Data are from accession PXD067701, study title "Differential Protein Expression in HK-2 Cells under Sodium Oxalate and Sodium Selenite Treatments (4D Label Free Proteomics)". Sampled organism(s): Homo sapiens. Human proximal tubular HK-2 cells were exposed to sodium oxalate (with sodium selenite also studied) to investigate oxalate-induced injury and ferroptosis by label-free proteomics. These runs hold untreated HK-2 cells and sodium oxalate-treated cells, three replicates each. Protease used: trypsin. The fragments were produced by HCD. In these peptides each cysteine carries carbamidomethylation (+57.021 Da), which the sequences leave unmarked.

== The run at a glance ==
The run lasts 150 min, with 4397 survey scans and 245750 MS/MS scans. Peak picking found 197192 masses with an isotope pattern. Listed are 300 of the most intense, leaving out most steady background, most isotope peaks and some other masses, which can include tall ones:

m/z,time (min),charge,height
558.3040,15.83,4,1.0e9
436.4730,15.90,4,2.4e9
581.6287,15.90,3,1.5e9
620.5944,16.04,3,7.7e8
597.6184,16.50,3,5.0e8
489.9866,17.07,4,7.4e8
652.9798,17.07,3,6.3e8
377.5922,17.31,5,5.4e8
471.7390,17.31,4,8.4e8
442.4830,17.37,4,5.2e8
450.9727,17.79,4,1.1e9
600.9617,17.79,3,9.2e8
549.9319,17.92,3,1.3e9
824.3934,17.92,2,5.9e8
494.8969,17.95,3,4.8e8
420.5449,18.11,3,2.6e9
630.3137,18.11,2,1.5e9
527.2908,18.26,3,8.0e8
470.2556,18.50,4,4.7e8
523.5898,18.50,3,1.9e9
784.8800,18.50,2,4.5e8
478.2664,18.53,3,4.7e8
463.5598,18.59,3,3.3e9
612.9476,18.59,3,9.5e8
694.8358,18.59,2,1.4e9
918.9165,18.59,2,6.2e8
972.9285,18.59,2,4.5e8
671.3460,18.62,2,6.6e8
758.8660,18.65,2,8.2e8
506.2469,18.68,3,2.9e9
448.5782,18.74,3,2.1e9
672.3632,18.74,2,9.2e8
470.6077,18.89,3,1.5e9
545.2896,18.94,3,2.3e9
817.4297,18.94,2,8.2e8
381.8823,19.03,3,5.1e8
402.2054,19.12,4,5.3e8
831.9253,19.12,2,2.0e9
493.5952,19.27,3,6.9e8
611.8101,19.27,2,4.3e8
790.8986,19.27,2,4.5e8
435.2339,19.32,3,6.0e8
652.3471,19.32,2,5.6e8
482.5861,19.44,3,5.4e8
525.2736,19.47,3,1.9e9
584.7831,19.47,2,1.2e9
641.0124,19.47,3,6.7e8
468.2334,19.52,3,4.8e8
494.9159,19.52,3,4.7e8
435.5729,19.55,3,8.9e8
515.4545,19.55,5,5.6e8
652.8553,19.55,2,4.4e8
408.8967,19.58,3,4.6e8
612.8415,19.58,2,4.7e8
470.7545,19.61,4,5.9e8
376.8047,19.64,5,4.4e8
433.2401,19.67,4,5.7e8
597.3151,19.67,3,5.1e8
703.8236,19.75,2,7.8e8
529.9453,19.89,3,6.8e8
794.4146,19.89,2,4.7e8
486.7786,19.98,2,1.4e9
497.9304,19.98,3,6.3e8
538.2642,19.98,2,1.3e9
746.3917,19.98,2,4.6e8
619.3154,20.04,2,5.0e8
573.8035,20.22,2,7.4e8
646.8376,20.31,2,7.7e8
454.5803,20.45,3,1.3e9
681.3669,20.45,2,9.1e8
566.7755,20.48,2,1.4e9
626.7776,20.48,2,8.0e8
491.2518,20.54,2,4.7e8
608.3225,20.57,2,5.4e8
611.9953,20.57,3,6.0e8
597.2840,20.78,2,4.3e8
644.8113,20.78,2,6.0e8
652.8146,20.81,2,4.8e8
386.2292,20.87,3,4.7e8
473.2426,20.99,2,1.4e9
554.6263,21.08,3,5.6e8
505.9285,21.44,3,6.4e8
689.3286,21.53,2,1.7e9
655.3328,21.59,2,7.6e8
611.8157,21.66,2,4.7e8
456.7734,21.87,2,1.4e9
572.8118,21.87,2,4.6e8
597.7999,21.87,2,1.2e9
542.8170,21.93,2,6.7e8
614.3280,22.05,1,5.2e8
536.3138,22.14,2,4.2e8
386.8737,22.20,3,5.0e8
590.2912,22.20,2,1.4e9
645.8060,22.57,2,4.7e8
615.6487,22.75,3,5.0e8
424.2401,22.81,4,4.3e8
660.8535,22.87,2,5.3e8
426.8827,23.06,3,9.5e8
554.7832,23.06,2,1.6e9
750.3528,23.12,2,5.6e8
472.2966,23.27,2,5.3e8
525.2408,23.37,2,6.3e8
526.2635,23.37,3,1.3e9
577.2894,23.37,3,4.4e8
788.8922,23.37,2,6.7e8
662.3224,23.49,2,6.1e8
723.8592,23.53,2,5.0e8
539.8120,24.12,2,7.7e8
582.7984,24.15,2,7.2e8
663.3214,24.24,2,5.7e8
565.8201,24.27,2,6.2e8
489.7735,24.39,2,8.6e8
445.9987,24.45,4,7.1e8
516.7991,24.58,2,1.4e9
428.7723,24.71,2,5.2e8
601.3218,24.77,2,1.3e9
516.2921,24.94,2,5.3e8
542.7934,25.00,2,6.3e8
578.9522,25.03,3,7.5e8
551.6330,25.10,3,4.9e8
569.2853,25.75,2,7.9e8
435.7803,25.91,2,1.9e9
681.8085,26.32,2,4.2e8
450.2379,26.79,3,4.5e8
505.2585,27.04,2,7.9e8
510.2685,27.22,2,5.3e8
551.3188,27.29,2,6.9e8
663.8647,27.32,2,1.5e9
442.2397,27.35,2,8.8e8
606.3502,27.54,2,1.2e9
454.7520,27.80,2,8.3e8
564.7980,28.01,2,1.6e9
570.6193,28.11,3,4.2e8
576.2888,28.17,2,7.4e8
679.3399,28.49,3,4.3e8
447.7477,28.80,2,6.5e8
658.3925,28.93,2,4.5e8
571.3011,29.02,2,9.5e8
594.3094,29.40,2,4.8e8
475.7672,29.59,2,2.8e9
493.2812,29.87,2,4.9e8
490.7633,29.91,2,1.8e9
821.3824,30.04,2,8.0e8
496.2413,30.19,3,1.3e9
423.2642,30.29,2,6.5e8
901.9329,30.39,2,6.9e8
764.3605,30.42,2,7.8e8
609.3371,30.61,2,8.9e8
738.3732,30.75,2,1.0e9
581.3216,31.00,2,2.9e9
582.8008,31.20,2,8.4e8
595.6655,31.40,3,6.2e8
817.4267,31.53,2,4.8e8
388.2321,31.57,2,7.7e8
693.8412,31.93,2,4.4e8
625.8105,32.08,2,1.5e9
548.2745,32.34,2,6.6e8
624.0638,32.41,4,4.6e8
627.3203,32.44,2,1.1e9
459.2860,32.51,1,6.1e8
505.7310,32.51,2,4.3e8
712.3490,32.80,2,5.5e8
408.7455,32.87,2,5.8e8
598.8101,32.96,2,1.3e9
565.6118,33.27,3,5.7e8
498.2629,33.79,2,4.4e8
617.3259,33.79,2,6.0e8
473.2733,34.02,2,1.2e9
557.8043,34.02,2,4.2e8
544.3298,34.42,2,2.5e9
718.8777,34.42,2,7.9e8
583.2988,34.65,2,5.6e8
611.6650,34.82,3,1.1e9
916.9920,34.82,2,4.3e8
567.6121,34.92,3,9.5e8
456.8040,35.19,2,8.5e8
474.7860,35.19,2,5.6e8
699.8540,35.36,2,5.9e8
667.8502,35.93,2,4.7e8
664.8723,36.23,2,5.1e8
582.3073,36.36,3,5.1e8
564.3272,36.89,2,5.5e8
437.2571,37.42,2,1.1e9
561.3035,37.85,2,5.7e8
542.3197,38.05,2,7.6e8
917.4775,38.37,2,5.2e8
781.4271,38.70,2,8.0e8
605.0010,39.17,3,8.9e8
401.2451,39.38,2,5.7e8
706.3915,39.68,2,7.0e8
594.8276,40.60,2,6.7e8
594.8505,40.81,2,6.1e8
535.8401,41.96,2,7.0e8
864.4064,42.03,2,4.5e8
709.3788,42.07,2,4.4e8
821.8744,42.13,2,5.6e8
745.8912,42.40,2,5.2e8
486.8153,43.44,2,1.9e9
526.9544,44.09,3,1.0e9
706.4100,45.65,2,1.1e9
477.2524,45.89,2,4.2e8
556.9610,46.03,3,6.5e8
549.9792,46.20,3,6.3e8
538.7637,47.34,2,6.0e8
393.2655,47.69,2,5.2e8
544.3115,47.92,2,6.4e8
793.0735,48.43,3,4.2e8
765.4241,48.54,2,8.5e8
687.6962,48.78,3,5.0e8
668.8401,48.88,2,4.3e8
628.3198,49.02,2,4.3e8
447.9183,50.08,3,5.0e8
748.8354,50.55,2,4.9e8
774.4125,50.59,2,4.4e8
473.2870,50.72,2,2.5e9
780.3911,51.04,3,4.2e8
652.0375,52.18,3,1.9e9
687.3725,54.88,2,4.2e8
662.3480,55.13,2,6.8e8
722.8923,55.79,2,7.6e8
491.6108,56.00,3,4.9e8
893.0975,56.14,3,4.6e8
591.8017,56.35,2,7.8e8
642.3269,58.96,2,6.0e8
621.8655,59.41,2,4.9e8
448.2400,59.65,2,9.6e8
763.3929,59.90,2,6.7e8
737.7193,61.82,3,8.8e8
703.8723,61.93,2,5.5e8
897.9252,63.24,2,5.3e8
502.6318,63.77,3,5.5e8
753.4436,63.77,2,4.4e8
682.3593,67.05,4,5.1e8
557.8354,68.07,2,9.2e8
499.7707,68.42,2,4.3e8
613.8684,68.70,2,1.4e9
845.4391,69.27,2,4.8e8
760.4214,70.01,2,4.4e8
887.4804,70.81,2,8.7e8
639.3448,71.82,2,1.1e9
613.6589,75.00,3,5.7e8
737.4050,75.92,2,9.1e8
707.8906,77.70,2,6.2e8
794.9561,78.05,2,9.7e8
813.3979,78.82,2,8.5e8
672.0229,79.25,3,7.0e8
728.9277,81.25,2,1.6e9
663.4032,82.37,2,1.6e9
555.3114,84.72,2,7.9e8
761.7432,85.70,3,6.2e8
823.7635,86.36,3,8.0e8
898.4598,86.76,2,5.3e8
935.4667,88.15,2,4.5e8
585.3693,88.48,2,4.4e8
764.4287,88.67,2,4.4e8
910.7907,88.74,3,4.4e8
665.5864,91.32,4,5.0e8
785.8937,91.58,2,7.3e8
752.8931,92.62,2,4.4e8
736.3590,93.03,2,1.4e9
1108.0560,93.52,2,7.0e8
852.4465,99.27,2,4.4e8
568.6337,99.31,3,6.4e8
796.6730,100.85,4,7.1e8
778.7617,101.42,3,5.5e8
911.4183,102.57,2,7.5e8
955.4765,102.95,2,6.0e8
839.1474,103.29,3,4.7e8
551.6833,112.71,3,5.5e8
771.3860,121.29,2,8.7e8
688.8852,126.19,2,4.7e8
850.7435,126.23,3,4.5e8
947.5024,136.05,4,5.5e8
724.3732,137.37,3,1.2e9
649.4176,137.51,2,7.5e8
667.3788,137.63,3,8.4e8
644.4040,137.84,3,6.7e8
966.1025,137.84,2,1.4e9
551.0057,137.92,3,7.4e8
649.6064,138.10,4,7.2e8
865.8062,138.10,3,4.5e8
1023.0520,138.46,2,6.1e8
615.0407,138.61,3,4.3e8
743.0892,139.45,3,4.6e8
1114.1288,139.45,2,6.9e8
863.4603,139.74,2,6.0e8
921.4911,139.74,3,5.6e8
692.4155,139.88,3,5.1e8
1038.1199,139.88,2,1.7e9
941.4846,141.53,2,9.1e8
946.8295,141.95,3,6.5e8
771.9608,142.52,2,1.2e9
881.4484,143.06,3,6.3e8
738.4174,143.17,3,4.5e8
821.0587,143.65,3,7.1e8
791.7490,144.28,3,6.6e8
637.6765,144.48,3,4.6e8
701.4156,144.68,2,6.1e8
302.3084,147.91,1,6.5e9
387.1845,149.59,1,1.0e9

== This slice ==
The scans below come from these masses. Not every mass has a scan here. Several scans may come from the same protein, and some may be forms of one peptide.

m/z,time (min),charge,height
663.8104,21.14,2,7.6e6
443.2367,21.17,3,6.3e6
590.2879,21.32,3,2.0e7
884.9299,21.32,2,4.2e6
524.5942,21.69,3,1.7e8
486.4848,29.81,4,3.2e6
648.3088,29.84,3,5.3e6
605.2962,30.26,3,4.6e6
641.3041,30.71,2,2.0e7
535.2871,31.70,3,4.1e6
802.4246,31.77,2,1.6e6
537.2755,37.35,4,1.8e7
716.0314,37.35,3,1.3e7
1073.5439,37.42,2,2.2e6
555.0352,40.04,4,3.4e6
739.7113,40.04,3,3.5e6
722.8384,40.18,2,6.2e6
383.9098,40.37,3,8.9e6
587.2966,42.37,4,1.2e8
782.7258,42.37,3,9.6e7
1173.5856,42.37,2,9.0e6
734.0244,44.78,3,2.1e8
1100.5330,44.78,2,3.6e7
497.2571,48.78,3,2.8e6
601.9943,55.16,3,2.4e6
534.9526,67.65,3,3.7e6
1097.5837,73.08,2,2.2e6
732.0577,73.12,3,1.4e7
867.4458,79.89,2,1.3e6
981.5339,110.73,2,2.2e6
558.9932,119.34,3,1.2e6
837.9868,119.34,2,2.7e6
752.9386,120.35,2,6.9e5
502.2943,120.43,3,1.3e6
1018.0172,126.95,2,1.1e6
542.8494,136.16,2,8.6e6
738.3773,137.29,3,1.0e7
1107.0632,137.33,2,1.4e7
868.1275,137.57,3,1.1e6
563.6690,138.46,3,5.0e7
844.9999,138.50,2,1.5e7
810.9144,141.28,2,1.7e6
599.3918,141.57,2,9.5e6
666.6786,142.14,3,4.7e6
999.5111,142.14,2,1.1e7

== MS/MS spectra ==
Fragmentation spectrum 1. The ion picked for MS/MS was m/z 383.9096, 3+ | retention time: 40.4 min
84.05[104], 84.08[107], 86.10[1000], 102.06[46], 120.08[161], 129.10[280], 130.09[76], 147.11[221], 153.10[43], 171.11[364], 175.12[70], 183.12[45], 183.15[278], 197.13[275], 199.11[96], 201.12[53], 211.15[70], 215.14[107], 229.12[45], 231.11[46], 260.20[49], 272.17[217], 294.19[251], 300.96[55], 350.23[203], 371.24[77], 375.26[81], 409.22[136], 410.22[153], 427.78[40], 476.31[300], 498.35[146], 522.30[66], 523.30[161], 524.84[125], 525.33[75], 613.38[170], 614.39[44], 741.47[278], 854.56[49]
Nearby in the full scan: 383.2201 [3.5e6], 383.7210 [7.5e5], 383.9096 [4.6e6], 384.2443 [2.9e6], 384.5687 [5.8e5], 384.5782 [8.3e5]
Sequences that fit:
* TPPIKDLLPR, probability 0.99
Protein: Splicing factor 3B subunit 1 (SF3B1, O75533)
Marked peaks:
ion	m/z
imm(K-NH3)	84.08
imm(L/I)	86.10
a2	171.11
y1	175.12
PI-CO internal	183.15
b2	199.11
PI internal	211.15
y2	272.17
y9³⁺	350.23
y6²⁺	371.24
y7²⁺	427.78
y8²⁺	476.31
y4	498.35
y9²⁺	524.84
y5	613.38
y6	741.47
y7	854.56

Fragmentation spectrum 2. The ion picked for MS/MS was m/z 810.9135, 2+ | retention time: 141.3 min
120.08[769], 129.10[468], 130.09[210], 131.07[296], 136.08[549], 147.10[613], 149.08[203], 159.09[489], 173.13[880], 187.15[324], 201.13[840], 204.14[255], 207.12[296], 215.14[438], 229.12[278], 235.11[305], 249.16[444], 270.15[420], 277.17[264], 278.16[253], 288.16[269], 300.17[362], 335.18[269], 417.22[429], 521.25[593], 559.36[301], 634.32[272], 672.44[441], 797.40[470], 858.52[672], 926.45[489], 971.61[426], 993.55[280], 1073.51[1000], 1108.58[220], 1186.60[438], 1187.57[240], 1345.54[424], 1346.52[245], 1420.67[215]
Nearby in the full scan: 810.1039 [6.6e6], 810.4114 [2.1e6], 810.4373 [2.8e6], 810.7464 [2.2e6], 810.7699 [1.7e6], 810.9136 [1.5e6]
Sequences that fit:
* SLSFLFEYIGEMGK, probability 0.99
Protein: Splicing factor 3B subunit 1 (SF3B1, O75533)
Marked peaks:
ion	m/z
imm(F)	120.08
y1-H2O	129.10
y1-NH3	130.09
imm(Y)	136.08
a2	173.13
b2	201.13
y2	204.14
SF-CO internal	207.12
SF internal	235.11
b3-H2O	270.15
b3	288.16
y3	335.18
b4-H2O	417.22
y5	521.25
y6	634.32
y7	797.40
y8	926.45
y9	1073.51
y10	1186.60

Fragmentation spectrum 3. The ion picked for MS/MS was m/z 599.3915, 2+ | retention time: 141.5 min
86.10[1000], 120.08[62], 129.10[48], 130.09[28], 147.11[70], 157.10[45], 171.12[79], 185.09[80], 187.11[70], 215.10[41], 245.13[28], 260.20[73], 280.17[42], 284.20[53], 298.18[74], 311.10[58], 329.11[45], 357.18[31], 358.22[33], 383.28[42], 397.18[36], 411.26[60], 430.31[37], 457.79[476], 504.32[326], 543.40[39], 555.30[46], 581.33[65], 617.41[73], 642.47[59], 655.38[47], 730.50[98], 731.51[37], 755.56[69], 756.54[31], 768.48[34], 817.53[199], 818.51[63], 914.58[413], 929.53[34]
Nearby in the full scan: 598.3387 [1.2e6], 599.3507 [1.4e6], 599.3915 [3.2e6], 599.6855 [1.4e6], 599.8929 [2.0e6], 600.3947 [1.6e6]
Sequences that fit:
* LGIPSLLPFLK, probability 0.99
Protein: Splicing factor 3B subunit 1 (SF3B1, O75533)
Marked peaks:
ion	m/z
imm(L/I)	86.10
imm(F)	120.08
y1-H2O	129.10
y1-NH3	130.09
y1	147.11
PS-CO internal	157.10
b2	171.12
PS internal	185.09
PF internal	245.13
y2	260.20
b3	284.20
LPF internal	358.22
IPSL internal	411.26
y8²⁺	457.79
y4	504.32
y5	617.41
y6	730.50
y7	817.53
y8	914.58

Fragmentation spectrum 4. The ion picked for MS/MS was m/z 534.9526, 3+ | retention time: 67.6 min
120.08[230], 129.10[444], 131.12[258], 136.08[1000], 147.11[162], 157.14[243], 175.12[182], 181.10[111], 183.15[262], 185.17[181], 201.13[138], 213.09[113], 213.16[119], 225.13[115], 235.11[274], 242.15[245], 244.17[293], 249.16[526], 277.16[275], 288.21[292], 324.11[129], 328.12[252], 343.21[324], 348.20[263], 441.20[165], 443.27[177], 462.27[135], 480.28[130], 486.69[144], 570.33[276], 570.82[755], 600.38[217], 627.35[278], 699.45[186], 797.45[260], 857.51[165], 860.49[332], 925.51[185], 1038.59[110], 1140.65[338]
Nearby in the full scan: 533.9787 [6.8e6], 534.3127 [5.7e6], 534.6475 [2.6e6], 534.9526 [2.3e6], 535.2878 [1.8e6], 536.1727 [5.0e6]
Sequences that fit:
* LQYCLQGLFHPAR, probability 0.99
Protein: Splicing factor 3B subunit 1 (SF3B1, O75533)
Marked peaks:
ion	m/z
imm(F)	120.08
imm(Y)	136.08
y1	175.12
b2-NH3	225.13
b2	242.15
y3	343.21
y4	480.28
y5	627.35
y7	797.45
y8	925.51
y9	1038.59

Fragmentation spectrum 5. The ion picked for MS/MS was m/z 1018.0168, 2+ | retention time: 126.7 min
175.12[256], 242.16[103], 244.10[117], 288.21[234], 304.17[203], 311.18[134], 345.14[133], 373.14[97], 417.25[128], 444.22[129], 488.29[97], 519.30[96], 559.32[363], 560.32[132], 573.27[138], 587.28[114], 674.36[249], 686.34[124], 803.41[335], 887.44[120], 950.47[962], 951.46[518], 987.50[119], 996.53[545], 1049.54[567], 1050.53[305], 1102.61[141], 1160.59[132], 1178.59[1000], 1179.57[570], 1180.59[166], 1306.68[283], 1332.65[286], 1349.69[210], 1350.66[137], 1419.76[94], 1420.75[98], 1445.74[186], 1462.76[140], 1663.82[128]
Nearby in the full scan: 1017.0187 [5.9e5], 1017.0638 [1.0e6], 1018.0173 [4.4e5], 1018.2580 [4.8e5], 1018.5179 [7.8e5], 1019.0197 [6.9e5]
Sequences that fit:
* VTQDELK[Carbamyl]EVFEDAAEIR, probability 0.90
Protein: Nucleolin (NCL, P19338)
Marked peaks:
ion	m/z
y1	175.12
y2	288.21
b3-H2O	311.18
TQD internal	345.14
QDE internal	373.14
y3	417.25
b4	444.22
y4	488.29
y5	559.32
b5	573.27
y6	674.36
b6	686.34
y7	803.41
y8	950.47
y9	1049.54
y10-H2O	1160.59
y10	1178.59
y11-NH3	1332.65
y11	1349.69
y12-NH3	1445.74
y12	1462.76

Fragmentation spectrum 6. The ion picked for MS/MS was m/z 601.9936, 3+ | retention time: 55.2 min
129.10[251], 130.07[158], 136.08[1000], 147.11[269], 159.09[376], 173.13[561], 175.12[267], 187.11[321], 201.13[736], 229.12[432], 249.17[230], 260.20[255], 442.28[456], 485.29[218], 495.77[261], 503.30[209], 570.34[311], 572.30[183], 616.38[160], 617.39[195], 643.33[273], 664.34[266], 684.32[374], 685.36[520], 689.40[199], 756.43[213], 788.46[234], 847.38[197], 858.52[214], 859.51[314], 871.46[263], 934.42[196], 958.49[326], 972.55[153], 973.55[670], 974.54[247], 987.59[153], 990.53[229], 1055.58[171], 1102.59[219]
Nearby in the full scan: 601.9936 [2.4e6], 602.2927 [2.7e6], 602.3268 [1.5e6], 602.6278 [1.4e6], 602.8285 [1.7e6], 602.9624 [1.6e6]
Sequences that fit:
* SIYIGSQDALIAHYPR, probability 0.99
Protein: Splicing factor 3B subunit 1 (SF3B1, O75533)
Marked peaks:
ion	m/z
imm(Y)	136.08
a2	173.13
y1	175.12
b2	201.13
y4	572.30
y5	643.33
y12²⁺	664.34
b13²⁺	685.36
y6	756.43
b8-NH3	847.38
y9	1055.58

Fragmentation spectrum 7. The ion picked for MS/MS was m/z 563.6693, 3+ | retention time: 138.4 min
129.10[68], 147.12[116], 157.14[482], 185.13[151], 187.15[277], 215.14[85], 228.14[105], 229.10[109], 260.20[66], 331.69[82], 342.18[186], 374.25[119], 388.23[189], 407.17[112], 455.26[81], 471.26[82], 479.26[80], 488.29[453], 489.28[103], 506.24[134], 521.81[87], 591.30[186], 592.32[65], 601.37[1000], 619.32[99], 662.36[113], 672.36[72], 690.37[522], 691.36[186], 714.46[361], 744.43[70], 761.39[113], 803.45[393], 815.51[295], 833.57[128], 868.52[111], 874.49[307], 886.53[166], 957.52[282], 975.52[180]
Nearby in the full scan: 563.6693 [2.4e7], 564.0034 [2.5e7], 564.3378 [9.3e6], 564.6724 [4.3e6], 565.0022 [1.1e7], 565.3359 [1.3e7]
Sequences that fit:
* AIGPHDVLATLLNNLK, probability 0.99
Protein: Splicing factor 3B subunit 1 (SF3B1, O75533)
Marked peaks:
ion	m/z
y1-H2O	129.10
y1	147.12
a2	157.14
b2	185.13
TL-CO internal	187.15
TL internal	215.14
LN internal	228.14
NN internal	229.10
y2	260.20
LNN internal	342.18
y3	374.25
GPHD internal	407.17
y4-NH3	471.26
b10-H2O²⁺	479.26
y4	488.29
b6	591.30
y5	601.37
b7-H2O	672.36
b7	690.37
y6	714.46
y14-NH3²⁺	744.43
b8	803.45
y7	815.51
y8-H2O	868.52
b9	874.49
y8	886.53
b10-H2O	957.52
b10	975.52

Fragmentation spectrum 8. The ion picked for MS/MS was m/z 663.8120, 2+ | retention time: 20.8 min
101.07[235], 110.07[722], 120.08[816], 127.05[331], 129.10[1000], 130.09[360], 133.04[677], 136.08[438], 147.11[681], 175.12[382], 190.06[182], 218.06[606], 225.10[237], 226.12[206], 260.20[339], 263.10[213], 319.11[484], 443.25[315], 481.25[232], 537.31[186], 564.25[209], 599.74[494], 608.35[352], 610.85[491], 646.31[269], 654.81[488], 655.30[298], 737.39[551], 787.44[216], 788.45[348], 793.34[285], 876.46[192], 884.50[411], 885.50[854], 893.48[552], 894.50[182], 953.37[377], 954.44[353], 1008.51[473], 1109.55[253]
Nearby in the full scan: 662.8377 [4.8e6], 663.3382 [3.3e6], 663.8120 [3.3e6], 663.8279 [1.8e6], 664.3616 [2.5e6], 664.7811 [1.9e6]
Sequences that fit:
* CGTDGVEANYIK, probability 0.99
Protein: Splicing factor 3B subunit 1 (SF3B1, O75533)
Marked peaks:
ion	m/z
y1-H2O	129.10
y1-NH3	130.09
a1	133.04
imm(Y)	136.08
y1	147.11
a2	190.06
b2	218.06
y2	260.20
b3	319.11
y4	537.31
y5	608.35
precursor-H2O²⁺	654.81
precursor-NH3²⁺	655.30
y6	737.39
y8-NH3	876.46
y8	893.48
y9	1008.51
y10	1109.55

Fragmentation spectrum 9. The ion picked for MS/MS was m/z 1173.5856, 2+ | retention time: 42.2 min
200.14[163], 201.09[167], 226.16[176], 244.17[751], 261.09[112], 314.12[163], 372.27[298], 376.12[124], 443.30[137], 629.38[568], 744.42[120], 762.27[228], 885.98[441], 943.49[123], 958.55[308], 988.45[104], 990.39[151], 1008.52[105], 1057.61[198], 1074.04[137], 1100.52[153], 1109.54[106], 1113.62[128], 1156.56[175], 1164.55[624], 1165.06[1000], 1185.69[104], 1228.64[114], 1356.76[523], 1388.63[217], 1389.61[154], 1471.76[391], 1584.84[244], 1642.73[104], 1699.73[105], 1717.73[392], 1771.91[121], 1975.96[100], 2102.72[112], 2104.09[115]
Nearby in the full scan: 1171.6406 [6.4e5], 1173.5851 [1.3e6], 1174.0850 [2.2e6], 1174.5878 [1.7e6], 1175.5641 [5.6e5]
Sequences that fit:
* EAMEDGEIDGNKVTLDWAKPK, probability 0.99
Protein: Nucleolin (NCL, P19338)
Marked peaks:
ion	m/z
AK internal	200.14
b2	201.09
y2-H2O	226.16
y2	244.17
ME internal	261.09
b3-H2O	314.12
y3	372.27
MED internal	376.12
y4	443.30
y5	629.38
y6	744.42
b7	762.27
y16²⁺	885.98
y17²⁺	943.49
y8	958.55
b9	990.39
y9	1057.61
b20²⁺	1100.52
precursor-H2O²⁺	1164.55
precursor-NH3²⁺	1165.06
y10	1185.69
y12	1356.76
b13	1388.63
y13	1471.76
b16-H2O	1699.73
b16	1717.73

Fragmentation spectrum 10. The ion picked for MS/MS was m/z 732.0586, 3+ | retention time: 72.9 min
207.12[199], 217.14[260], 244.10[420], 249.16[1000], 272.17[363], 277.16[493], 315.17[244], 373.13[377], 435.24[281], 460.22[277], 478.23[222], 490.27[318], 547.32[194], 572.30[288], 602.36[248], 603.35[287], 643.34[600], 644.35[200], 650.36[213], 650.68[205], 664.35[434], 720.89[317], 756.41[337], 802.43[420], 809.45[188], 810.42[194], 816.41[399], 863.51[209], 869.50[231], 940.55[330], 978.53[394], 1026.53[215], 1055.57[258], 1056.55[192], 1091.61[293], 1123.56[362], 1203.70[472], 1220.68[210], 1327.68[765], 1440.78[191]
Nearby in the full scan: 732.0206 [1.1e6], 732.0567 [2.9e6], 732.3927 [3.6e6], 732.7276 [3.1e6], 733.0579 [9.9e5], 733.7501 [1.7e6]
Relative to scan 6, the neutral mass is about 390.19 Da heavier. Shared peaks include that scan's y4, y5, y9 and y12²⁺.
Sequences that fit:
* IYNSIYIGSQDALIAHYPR, probability 0.99
Protein: Splicing factor 3B subunit 1 (SF3B1, O75533)
Marked peaks:
ion	m/z
QD internal	244.10
a2	249.16
y2	272.17
b2	277.16
NSI internal	315.17
y3	435.24
b4-H2O	460.22
b4	478.23
y4	572.30
y5	643.34
y12²⁺	664.35
y13²⁺	720.89
y14²⁺	802.43
y7	869.50
y8	940.55
y9	1055.57
y12	1327.68
y13	1440.78

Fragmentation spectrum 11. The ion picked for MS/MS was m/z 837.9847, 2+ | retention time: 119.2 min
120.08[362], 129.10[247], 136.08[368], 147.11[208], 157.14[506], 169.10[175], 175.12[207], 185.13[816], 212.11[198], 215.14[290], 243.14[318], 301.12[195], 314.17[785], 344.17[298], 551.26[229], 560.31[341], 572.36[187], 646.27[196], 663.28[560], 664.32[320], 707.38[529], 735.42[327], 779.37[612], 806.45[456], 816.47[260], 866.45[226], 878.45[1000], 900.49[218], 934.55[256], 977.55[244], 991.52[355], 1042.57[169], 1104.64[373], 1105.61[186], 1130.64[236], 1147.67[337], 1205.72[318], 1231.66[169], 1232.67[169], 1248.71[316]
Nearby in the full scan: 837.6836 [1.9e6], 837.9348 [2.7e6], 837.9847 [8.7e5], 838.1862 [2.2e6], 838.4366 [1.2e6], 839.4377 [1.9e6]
Sequences that fit:
* ALELTGLK[Carbamyl]VFGNEIK, probability 0.90
Protein: Nucleolin (NCL, P19338)
Marked peaks:
ion	m/z
imm(F)	120.08
y1-H2O	129.10
y1	147.11
a2	157.14
b2	185.13
GNE internal	301.12
b3	314.17
y5	560.31
y6	707.38
y7	806.45
y8	977.55
y10-NH3	1130.64
y11	1248.71

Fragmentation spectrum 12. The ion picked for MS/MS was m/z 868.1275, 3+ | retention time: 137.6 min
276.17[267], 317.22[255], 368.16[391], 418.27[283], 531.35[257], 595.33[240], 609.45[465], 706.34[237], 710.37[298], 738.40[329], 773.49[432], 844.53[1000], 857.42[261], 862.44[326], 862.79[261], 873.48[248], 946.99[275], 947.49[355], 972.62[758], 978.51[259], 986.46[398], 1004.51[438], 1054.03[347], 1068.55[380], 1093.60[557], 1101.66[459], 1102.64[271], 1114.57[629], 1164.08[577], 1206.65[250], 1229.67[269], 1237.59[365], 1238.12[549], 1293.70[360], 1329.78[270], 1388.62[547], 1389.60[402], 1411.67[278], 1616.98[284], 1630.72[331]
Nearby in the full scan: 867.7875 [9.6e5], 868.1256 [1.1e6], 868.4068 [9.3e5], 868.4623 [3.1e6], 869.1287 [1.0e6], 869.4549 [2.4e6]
Sequences that fit:
* KFGYVDFESAEDLEKALELTGLK, probability 0.99
Protein: Nucleolin (NCL, P19338)
Marked peaks:
ion	m/z
b2	276.17
y3	317.22
FGY internal	368.16
y4	418.27
y5	531.35
b5	595.33
b6	710.37
y7	773.49
y8	844.53
b7	857.42
precursor-NH3³⁺	862.44
y16²⁺	873.48
y17²⁺	946.99
y9	972.62
b8	986.46
y18²⁺	1004.51
y19²⁺	1054.03
y10	1101.66
y21²⁺	1164.08
y12	1329.78
b12	1388.62
b14	1630.72

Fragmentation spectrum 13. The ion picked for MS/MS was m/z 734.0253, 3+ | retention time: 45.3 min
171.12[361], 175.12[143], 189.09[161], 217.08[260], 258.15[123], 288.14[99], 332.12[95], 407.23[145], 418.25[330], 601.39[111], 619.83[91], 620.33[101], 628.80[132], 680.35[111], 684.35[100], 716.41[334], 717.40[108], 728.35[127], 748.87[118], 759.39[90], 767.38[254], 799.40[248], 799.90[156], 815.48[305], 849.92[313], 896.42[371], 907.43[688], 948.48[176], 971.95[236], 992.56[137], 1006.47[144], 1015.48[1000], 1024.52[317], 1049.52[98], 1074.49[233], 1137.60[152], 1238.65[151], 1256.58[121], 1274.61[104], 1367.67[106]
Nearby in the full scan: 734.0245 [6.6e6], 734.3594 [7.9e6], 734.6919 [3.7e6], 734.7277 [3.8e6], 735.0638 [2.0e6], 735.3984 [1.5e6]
Sequences that fit:
* GLSEDTTEETLKESFDGSVR, probability 0.99
Protein: Nucleolin (NCL, P19338)
Marked peaks:
ion	m/z
b2	171.12
y1	175.12
SE-CO internal	189.09
SE internal	217.08
b3	258.15
SED internal	332.12
y4	418.25
y11²⁺	619.83
y11²⁺+i	620.33
y6	680.35
y12²⁺	684.35
precursor-NH3³⁺	728.35
y13²⁺	748.87
y7	767.38
y14²⁺	799.40
y15²⁺	849.92
y8	896.42
y16²⁺	907.43
y17²⁺	971.95
y18-H2O²⁺	1006.47
y18²⁺	1015.48
y9	1024.52
y10	1137.60
y11	1238.65
Probable second peptide in the scan: TGEADREVSEISIVDIANKR, 3+, precursor 734.73. Ions: y5 601.39, y6 716.41, y7 815.48, b10 1074.49

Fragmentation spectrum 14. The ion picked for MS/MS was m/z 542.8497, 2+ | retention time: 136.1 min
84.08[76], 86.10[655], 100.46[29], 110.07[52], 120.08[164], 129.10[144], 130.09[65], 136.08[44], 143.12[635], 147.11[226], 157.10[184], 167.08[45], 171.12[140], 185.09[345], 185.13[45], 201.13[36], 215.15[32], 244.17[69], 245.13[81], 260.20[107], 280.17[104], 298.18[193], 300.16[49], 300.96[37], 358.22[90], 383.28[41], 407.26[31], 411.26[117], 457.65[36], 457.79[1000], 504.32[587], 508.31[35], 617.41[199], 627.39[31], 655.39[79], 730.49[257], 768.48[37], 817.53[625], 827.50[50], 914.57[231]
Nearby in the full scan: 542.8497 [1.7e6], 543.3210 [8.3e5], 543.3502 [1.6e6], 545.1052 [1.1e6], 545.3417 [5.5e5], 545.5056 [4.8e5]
Relative to scan 3, this peptide measures about 113.08 Da lighter. The peaks in common include scan 3's y1, y2, y4, y5, y6, y7, y8 and y8²⁺. Shifted by that mass: scan 3's b3 to 171.12 (b2 here).
Sequences that fit:
* GIPSLLPFLK, probability 0.99
Protein: Splicing factor 3B subunit 1 (SF3B1, O75533)
Marked peaks:
ion	m/z
imm(K-NH3)	84.08
imm(L/I)	86.10
imm(F)	120.08
y1-H2O	129.10
y1-NH3	130.09
a2	143.12
y1	147.11
PS-CO internal	157.10
b2	171.12
PS internal	185.09
SL internal	201.13
PF internal	245.13
y2	260.20
IPS-H2O internal	280.17
IPS internal	298.18
LPF internal	358.22
y3	407.26
IPSL internal	411.26
y8²⁺	457.79
y4	504.32
y5	617.41
PSLLPF internal	655.39
y6	730.49
y7	817.53
y8	914.57

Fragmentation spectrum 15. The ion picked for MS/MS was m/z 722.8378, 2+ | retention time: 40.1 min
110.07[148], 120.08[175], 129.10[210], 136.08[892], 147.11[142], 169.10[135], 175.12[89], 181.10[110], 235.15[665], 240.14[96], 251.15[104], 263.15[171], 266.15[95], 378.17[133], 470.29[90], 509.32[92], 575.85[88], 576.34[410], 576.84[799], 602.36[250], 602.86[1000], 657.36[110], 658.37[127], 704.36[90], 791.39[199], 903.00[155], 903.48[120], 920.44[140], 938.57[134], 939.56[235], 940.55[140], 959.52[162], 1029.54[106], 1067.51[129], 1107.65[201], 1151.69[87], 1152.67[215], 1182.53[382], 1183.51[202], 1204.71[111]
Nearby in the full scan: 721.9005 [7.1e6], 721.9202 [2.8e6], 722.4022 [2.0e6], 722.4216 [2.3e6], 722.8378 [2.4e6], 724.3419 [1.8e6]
Sequences that fit:
* YVDFESAEDLEK, probability 0.99
Protein: Nucleolin (NCL, P19338)
Marked peaks:
ion	m/z
imm(F)	120.08
y1-H2O	129.10
imm(Y)	136.08
y1	147.11
a2	235.15
b2	263.15
b3	378.17
y6	704.36
y7	791.39
y8	920.44
y9	1067.51
y10	1182.53

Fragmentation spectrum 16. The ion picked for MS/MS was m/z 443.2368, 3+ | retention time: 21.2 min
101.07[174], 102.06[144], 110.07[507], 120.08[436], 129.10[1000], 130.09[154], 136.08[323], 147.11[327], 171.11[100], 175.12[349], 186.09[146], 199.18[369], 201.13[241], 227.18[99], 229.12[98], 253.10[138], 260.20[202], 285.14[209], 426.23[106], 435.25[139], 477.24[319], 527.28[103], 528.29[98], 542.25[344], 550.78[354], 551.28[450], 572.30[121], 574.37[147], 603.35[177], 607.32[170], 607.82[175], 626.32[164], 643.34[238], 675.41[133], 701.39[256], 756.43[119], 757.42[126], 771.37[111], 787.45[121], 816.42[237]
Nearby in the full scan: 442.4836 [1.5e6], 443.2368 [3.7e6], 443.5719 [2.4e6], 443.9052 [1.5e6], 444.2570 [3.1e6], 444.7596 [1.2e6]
Relative to scan 6, this peptide measures about 476.27 Da lighter. Shared peaks include that scan's y1, y4, y5 and y6.
Sequences that fit:
* GSQDALIAHYPR, probability 0.95
Protein: Splicing factor 3B subunit 1 (SF3B1, O75533)
Marked peaks:
ion	m/z
imm(Q)	101.07
imm(H)	110.07
imm(Y)	136.08
y1	175.12
y9²⁺	528.29
y4	572.30
y5	643.34
y6	756.43

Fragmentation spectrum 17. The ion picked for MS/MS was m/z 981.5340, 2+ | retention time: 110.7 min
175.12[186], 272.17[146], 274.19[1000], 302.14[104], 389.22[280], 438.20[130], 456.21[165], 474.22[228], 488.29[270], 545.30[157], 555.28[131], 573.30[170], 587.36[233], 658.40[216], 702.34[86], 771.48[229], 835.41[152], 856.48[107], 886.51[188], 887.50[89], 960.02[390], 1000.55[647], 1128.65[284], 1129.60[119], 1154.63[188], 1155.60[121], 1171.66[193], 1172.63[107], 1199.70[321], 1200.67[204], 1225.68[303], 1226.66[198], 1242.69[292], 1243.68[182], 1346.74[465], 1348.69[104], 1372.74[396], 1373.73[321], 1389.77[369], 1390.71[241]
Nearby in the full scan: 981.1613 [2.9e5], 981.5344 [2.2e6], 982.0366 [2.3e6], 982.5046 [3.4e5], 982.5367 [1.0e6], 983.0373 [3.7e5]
Sequences that fit:
* TGISDVFAK[Carbamyl]NDLAVVDVR, probability 0.90
Protein: Nucleolin (NCL, P19338)
Marked peaks:
ion	m/z
y1	175.12
b3	272.17
y2	274.19
SDV internal	302.14
y3	389.22
b5-H2O	456.21
b5	474.22
y4	488.29
a6	545.30
b6-H2O	555.28
b6	573.30
y5	587.36
y6	658.40
y7	771.48
y8	886.51
y9	1000.55
y10-NH3	1154.63
y10	1171.66
y11	1242.69
y12-NH3	1372.74
y12	1389.77

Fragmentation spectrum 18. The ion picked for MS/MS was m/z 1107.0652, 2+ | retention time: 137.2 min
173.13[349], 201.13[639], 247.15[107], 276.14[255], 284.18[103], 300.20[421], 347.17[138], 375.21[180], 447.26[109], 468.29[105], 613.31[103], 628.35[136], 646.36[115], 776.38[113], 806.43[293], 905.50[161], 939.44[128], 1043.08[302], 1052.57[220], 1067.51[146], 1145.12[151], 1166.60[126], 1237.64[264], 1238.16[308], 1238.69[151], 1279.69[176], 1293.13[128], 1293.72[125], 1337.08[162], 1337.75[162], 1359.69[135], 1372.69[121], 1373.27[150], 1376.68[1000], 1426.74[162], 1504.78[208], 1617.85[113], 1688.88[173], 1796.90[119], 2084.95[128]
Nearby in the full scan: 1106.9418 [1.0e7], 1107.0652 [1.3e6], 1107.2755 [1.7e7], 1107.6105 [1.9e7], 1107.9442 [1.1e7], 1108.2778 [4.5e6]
Sequences that fit:
* EGTEPTTAFNLFVGNLNFNK, probability 0.85
Protein: Nucleolin (NCL, P19338)
Marked peaks:
ion	m/z
y7	806.43
y8	905.50
y9	1052.57
y11	1279.69
y12	1426.74

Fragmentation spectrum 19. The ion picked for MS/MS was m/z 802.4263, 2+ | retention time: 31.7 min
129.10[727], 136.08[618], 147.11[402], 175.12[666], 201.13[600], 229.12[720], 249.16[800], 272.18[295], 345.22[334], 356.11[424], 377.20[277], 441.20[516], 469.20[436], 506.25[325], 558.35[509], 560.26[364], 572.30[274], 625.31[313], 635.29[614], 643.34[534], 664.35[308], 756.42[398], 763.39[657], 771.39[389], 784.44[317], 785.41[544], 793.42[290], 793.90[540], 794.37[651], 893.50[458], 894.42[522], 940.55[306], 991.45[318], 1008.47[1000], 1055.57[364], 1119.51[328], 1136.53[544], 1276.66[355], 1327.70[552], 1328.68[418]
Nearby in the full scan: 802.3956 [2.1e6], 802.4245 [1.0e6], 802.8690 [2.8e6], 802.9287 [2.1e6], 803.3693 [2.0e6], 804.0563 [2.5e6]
Relative to scan 6, this peptide measures about 200.12 Da lighter. Shared peaks include scan 6's y1, y4, y5, y6, y9 and y12²⁺.
Sequences that fit:
* YIGSQDALIAHYPR, probability 0.99
Protein: Splicing factor 3B subunit 1 (SF3B1, O75533)
Marked peaks:
ion	m/z
imm(Y)	136.08
y1	175.12
a2	249.16
y2	272.18
y4	572.30
y5	643.34
y12²⁺	664.35
y6	756.42
precursor-H2O²⁺	793.42
precursor-NH3²⁺	793.90
y8	940.55
y9	1055.57
y12	1327.70

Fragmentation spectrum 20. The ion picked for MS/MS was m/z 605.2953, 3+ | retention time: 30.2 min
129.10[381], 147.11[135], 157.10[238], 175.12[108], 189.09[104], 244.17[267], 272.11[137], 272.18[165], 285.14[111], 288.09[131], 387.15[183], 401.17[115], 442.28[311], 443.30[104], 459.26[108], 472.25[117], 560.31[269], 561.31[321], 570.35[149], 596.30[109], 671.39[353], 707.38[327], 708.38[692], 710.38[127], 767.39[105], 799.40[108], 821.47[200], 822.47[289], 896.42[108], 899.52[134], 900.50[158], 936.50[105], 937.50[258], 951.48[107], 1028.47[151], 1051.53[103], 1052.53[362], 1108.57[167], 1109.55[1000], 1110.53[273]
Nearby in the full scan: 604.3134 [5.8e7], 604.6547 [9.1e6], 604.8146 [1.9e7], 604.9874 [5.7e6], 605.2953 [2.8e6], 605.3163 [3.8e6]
Sequences that fit:
* DTTEETLKESFDGSVR, probability 0.40
Protein: Nucleolin (NCL, P19338), if the peptide is right
Marked peaks:
ion	m/z
y1	175.12
a2	189.09
y14²⁺	799.40
y8	896.42

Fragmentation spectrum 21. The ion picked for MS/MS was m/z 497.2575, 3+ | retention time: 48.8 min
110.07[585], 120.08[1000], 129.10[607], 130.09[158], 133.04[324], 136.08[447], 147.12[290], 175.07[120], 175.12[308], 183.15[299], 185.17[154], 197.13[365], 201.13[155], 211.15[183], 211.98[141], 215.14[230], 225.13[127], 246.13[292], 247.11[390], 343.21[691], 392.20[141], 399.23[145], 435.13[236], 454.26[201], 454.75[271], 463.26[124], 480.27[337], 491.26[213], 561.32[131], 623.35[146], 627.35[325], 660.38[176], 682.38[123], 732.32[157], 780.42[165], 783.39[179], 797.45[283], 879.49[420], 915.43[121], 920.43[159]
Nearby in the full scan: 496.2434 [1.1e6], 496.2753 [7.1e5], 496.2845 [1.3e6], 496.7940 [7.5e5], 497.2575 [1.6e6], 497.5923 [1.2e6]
Against scan 4, this peptide measures about 113.09 Da lighter. Shared peaks include scan 4's y1, y3, y4, y5 and y7.
Sequences that fit:
* QYCLQGLFHPAR, probability 0.99
Protein: Splicing factor 3B subunit 1 (SF3B1, O75533)
Marked peaks:
ion	m/z
imm(H)	110.07
imm(F)	120.08
imm(C(cam))	133.04
imm(Y)	136.08
y1	175.12
y3	343.21
y7²⁺	399.23
b3-NH3	435.13
y8²⁺	463.26
y4	480.27
precursor-H2O³⁺	491.26
y5	627.35
b6-H2O	732.32
y7-NH3	780.42
y7	797.45

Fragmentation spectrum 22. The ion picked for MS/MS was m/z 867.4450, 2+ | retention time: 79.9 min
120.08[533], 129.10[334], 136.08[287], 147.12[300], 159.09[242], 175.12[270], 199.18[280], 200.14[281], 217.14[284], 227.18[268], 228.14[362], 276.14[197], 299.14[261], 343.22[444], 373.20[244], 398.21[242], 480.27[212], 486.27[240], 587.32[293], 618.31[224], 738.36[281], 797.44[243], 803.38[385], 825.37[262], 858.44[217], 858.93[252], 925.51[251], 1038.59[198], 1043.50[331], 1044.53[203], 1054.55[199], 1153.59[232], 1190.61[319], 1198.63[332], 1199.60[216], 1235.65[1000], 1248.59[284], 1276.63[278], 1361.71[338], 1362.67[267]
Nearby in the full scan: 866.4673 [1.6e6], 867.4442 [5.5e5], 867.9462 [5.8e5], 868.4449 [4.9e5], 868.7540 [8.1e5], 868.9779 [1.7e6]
Against scan 4, the neutral mass is about 131.04 Da heavier. The peaks in common include that scan's y1, y3, y4, y7, y8 and y9. Moved by the same mass: that scan's b2 to 373.20 (b3 here).
Sequences that fit:
* MLQYCLQGLFHPAR, probability 0.99
Protein: Splicing factor 3B subunit 1 (SF3B1, O75533)
Marked peaks:
ion	m/z
imm(F)	120.08
imm(Y)	136.08
y1	175.12
a2	217.14
y3	343.22
b3	373.20
y4	480.27
y7	797.44
precursor-H2O²⁺	858.44
precursor-NH3²⁺	858.93
y8	925.51
y9	1038.59
y10	1198.63
y11	1361.71

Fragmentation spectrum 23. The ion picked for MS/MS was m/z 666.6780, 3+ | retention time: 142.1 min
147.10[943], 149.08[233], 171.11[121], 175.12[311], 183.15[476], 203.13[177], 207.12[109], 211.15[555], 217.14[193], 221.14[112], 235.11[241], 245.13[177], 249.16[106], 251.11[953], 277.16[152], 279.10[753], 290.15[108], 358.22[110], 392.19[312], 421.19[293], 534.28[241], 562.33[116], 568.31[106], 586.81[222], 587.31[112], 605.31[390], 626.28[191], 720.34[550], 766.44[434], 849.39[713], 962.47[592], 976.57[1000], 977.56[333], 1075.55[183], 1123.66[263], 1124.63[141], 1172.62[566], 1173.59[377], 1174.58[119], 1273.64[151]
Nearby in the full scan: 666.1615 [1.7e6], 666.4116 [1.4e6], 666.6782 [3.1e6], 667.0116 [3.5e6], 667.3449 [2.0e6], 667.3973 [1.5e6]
Sequences that fit:
* DYIYAVTPLLEDALMDR, probability 0.99
Protein: Splicing factor 3B subunit 1 (SF3B1, O75533)
Marked peaks:
ion	m/z
AV internal	171.11
y1	175.12
PL-CO internal	183.15
YA-CO internal	207.12
PL internal	211.15
YA internal	235.11
YI-CO internal	249.16
a2	251.11
YI internal	277.16
b2	279.10
y2	290.15
b3	392.19
y3	421.19
y4	534.28
y10²⁺	586.81
y5-H2O	587.31
y5	605.31
b5	626.28
y6	720.34
y7	849.39
y8	962.47
y9	1075.55
y10	1172.62

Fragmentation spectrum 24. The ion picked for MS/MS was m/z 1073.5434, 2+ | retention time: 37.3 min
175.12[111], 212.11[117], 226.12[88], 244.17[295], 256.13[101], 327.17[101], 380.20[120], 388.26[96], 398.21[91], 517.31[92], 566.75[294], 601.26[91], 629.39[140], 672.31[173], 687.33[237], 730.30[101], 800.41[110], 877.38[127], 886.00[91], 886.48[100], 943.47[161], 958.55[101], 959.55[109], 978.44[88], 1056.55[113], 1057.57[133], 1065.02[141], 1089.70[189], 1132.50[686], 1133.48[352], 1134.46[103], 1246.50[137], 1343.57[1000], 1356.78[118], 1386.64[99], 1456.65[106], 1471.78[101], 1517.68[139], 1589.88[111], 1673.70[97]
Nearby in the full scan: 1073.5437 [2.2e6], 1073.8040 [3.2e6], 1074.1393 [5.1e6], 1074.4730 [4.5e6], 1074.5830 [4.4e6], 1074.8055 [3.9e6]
Compared with scan 9, the neutral mass is about 200.08 Da lighter. The peaks in common include scan 9's y2, y5, y8, y12 and y13.
Sequences that fit:
* MEDGEIDGNKVTLDWAKPK, probability 0.85
Protein: Nucleolin (NCL, P19338)
Marked peaks:
ion	m/z
y2	244.17
y5	629.39
y8	958.55
y8+i	959.55
precursor-NH3²⁺	1065.02
y12	1356.78
y13	1471.78
b14	1517.68

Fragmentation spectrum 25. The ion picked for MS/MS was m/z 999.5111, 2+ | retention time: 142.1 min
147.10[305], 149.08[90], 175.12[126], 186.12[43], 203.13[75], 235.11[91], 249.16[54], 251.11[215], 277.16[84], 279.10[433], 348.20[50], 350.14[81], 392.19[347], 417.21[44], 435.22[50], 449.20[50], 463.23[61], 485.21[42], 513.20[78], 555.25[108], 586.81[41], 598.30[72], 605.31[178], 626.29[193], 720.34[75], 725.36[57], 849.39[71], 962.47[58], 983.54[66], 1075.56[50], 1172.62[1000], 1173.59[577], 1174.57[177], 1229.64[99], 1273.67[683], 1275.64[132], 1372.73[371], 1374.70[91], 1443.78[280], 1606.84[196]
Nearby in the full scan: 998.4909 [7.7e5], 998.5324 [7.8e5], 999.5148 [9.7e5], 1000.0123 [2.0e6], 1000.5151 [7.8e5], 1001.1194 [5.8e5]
Same neutral mass as scan 23, at another charge and at about the same time. The peaks in common include that scan's y1, y5, y6, y7, y8, y9, y10 and y10²⁺.
Sequences that fit:
* DYIYAVTPLLEDALMDR, probability 0.99
Protein: Splicing factor 3B subunit 1 (SF3B1, O75533)
Marked peaks:
ion	m/z
y1	175.12
YA internal	235.11
YI-CO internal	249.16
a2	251.11
YI internal	277.16
b2	279.10
IYA internal	348.20
b3	392.19
b4	555.25
y10²⁺	586.81
a5	598.30
y5	605.31
b5	626.29
y6	720.34
b6	725.36
y7	849.39
y8	962.47
y9	1075.56
y10	1172.62
y11	1273.67
y12	1372.73
y13	1443.78
y14	1606.84

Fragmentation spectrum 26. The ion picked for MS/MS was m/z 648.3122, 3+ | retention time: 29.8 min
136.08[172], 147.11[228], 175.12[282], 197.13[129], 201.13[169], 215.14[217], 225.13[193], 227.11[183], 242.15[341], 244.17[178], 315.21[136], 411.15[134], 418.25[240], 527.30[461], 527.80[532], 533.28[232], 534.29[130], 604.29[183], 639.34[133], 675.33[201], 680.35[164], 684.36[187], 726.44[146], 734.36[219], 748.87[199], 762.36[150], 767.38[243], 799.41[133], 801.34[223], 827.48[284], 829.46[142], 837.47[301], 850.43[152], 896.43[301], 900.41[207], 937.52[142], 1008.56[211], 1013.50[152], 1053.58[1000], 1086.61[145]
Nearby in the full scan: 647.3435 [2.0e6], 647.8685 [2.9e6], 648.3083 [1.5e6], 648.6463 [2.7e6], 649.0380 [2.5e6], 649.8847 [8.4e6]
Relative to scan 13, this peptide measures about 257.14 Da lighter. The peaks in common include scan 13's y1, y4, y6, y7, y8, y12²⁺, y13²⁺ and y14²⁺.
Sequences that fit:
* EDTTEETLKESFDGSVR, probability 0.90
Protein: Nucleolin (NCL, P19338)
Marked peaks:
ion	m/z
y1	175.12
y4	418.25
y5	533.28
y12-H2O²⁺	675.33
y6	680.35
y12²⁺	684.36
y13²⁺	748.87
y7	767.38
y14²⁺	799.41
y8	896.43

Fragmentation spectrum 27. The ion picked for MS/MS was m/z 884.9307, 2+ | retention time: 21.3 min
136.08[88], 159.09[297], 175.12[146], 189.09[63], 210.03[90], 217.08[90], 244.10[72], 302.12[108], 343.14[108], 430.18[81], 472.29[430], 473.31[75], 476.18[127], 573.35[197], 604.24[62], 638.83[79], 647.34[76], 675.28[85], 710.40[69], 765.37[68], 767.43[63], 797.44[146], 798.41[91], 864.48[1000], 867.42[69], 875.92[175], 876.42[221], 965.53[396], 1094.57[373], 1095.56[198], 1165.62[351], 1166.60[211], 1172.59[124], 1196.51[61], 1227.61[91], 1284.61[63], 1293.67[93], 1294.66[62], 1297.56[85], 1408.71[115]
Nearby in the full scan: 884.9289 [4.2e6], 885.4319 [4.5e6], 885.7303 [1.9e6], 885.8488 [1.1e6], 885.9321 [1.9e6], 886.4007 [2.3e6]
Sequences that fit:
* SSWDQAETPGHTPSLR, probability 0.99
Protein: Splicing factor 3B subunit 1 (SF3B1, O75533)
Marked peaks:
ion	m/z
imm(W)	159.09
y1	175.12
DQ internal	244.10
WD internal	302.12
b3-H2O	343.14
y4	472.29
b4	476.18
y5	573.35
b5	604.24
y12-NH3²⁺	638.83
y12²⁺	647.34
b6	675.28
y6	710.40
y7	767.43
y8	864.48
precursor-H2O²⁺	875.92
precursor-NH3²⁺	876.42
y9	965.53
y10	1094.57
y11	1165.62
b11	1196.51
y12	1293.67
b12	1297.56

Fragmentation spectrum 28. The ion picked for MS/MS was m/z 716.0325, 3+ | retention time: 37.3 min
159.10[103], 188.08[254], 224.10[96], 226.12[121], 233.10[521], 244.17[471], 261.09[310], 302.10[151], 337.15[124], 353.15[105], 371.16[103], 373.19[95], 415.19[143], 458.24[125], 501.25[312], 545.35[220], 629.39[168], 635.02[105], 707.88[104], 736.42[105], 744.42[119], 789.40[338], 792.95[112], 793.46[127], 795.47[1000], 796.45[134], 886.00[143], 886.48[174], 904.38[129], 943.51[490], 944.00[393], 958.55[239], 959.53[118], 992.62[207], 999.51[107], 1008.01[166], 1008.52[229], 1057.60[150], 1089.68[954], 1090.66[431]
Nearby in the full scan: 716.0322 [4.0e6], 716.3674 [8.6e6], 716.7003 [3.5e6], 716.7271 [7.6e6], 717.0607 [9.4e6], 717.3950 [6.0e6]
The same neutral mass as scan 24, in a different charge state and at about the same time. Recurring here: scan 24's y2, y5 and y8.
Sequences that fit:
* MEDGEIDGNKVTLDWAKPK, probability 0.90
Protein: Nucleolin (NCL, P19338)
Marked peaks:
ion	m/z
a2	233.10
y2	244.17
b2	261.09
EDG internal	302.10
DGEI internal	415.19
DWAK internal	501.25
y5	629.39
y13²⁺	736.42
y6	744.42
y14²⁺	792.95
y17²⁺	943.51
y8	958.55
y18-NH3²⁺	999.51
y18²⁺	1008.01
y18²⁺+i	1008.52
y9	1057.60

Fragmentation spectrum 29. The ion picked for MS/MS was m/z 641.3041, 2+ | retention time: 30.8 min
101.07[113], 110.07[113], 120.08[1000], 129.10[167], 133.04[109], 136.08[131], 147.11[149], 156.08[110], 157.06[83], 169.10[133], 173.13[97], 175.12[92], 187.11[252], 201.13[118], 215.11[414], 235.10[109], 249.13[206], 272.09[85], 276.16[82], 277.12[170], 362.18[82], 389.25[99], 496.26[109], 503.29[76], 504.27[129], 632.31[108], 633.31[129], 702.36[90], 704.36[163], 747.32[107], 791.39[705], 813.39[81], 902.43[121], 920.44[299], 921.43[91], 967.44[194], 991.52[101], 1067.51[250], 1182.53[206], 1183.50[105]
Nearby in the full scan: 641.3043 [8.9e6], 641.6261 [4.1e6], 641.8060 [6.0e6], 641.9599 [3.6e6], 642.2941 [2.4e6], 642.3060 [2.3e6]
Compared with scan 15, the neutral mass is about 163.07 Da lighter. Recurring here: scan 15's y1, y6, y7, y8, y9 and y10. Shifted by that mass: scan 15's b3 to 215.11 (b2 here).
Sequences that fit:
* VDFESAEDLEK, probability 0.99
Protein: Nucleolin (NCL, P19338)
Marked peaks:
ion	m/z
imm(F)	120.08
y1-H2O	129.10
y1	147.11
a2	187.11
b2	215.11
FE-CO internal	249.13
y2	276.16
FE internal	277.12
b3	362.18
y3	389.25
y4	504.27
y5	633.31
y6	704.36
y7	791.39
y8-H2O	902.43
y8	920.44
y9	1067.51
y10	1182.53

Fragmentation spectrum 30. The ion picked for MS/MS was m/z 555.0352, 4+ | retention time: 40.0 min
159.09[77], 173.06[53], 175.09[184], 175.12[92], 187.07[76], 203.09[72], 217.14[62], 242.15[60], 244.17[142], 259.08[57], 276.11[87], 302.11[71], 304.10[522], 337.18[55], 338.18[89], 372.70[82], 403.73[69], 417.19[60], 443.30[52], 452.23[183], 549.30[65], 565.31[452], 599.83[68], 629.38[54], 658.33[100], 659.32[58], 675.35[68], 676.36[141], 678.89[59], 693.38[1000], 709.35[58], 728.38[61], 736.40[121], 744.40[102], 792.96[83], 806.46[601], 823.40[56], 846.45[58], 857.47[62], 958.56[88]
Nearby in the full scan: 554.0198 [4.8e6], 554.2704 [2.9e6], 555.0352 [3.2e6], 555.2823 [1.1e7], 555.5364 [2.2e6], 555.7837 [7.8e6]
Against scan 28, the neutral mass is about 71.04 Da heavier. Shared peaks include that scan's y2, y5 and y13²⁺.
Sequences that fit:
* AMEDGEIDGNKVTLDWAKPK, probability 0.90
Protein: Nucleolin (NCL, P19338)
Marked peaks:
ion	m/z
imm(W)	159.09
a2	175.09
b2	203.09
y2	244.17
y6²⁺	372.70
y4	443.30
y5	629.38
y12²⁺	678.89
y13²⁺	736.40
y6	744.40
y7	857.47

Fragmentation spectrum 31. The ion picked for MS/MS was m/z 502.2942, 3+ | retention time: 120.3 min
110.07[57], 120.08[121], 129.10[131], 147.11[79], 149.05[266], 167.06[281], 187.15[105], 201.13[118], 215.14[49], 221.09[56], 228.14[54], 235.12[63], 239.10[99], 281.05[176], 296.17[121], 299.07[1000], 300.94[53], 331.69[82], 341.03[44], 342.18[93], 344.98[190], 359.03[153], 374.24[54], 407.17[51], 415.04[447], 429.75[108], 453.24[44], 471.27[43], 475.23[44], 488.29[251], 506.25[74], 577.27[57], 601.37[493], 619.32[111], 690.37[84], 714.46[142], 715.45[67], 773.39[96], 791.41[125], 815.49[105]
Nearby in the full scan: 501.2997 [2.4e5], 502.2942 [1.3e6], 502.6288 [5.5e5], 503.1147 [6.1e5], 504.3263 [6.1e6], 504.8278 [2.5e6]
Against scan 7, the neutral mass is about 184.13 Da lighter. The peaks in common include that scan's y1, y3, y4, y5 and y6. Moved by the same mass: that scan's b6 to 407.17 (b4 here), b7 to 506.25 (b5 here), b8 to 619.32 (b6 here), b9 to 690.37 (b7 here), b10 to 791.41 (b8 here).
Sequences that fit:
* GPHDVLATLLNNLK, probability 0.99
Protein: Splicing factor 3B subunit 1 (SF3B1, O75533)
Marked peaks:
ion	m/z
imm(H)	110.07
y1-H2O	129.10
y1	147.11
LNN internal	342.18
y3	374.24
b4	407.17
y4	488.29
b5	506.25
y5	601.37
b6	619.32
b7	690.37
y6	714.46
b8-H2O	773.39
b8	791.41

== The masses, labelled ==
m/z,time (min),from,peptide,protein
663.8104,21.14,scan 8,CGTDGVEANYIK,SF3B1
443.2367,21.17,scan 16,GSQDALIAHYPR,SF3B1
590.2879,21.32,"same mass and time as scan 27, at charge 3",SSWDQAETPGHTPSLR,SF3B1
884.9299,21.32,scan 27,SSWDQAETPGHTPSLR,SF3B1
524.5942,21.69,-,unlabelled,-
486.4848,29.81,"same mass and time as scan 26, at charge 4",EDTTEETLKESFDGSVR,NCL
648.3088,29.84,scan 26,EDTTEETLKESFDGSVR,NCL
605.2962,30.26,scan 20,DTTEETLKESFDGSVR (only a guess),"NCL, if the peptide is right"
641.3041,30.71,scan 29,VDFESAEDLEK,NCL
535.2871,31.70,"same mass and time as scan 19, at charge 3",YIGSQDALIAHYPR,SF3B1
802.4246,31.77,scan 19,YIGSQDALIAHYPR,SF3B1
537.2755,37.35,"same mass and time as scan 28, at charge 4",MEDGEIDGNKVTLDWAKPK,NCL
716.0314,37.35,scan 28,MEDGEIDGNKVTLDWAKPK,NCL
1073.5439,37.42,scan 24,MEDGEIDGNKVTLDWAKPK,NCL
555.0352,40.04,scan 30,AMEDGEIDGNKVTLDWAKPK,NCL
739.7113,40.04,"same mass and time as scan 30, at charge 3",AMEDGEIDGNKVTLDWAKPK,NCL
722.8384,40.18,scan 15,YVDFESAEDLEK,NCL
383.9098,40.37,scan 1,TPPIKDLLPR,SF3B1
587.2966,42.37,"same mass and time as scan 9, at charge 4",EAMEDGEIDGNKVTLDWAKPK,NCL
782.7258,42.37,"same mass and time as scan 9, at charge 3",EAMEDGEIDGNKVTLDWAKPK,NCL
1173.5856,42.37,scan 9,EAMEDGEIDGNKVTLDWAKPK,NCL
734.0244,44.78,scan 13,GLSEDTTEETLKESFDGSVR,NCL
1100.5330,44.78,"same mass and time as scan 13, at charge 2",GLSEDTTEETLKESFDGSVR,NCL
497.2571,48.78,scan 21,QYCLQGLFHPAR,SF3B1
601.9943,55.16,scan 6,SIYIGSQDALIAHYPR,SF3B1
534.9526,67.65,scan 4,LQYCLQGLFHPAR,SF3B1
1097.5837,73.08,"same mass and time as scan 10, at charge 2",IYNSIYIGSQDALIAHYPR,SF3B1
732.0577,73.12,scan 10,IYNSIYIGSQDALIAHYPR,SF3B1
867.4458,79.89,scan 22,MLQYCLQGLFHPAR,SF3B1
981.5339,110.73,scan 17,TGISDVFAK[Carbamyl]NDLAVVDVR,NCL
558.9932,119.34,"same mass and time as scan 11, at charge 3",ALELTGLK[Carbamyl]VFGNEIK,NCL
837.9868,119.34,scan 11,ALELTGLK[Carbamyl]VFGNEIK,NCL
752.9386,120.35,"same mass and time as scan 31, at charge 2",GPHDVLATLLNNLK,SF3B1
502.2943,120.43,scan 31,GPHDVLATLLNNLK,SF3B1
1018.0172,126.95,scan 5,VTQDELK[Carbamyl]EVFEDAAEIR,NCL
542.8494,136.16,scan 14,GIPSLLPFLK,SF3B1
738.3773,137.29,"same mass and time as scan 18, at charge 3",EGTEPTTAFNLFVGNLNFNK,NCL
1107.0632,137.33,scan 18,EGTEPTTAFNLFVGNLNFNK,NCL
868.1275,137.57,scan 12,KFGYVDFESAEDLEKALELTGLK,NCL
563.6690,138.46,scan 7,AIGPHDVLATLLNNLK,SF3B1
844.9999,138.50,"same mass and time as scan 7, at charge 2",AIGPHDVLATLLNNLK,SF3B1
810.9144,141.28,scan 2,SLSFLFEYIGEMGK,SF3B1
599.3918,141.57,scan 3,LGIPSLLPFLK,SF3B1
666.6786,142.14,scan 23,DYIYAVTPLLEDALMDR,SF3B1
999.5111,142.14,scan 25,DYIYAVTPLLEDALMDR,SF3B1

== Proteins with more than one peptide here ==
- Scans 1, 2, 3, 4, 6, 7, 8, 10, 14, 16, 19, 21, 22, 23, 25, 27 and 31: 16 peptides of Splicing factor 3B subunit 1 (SF3B1, O75533). These scans cover residues 216-231, 639-649, 796-807, 1010-1019, 1087-1102, 1150-1180, 1246-1259 and 1268-1286 of its 1304 residues.
- Scans 5, 9, 11, 12, 13, 15, 17, 18, 24, 26, 28, 29 and 30: 12 peptides of Nucleolin (NCL, P19338). These scans cover residues 299-318, 325-342, 348-377, 404-420, 578-597 and 628-648 of its 710 residues. Scan 20 may belong here too.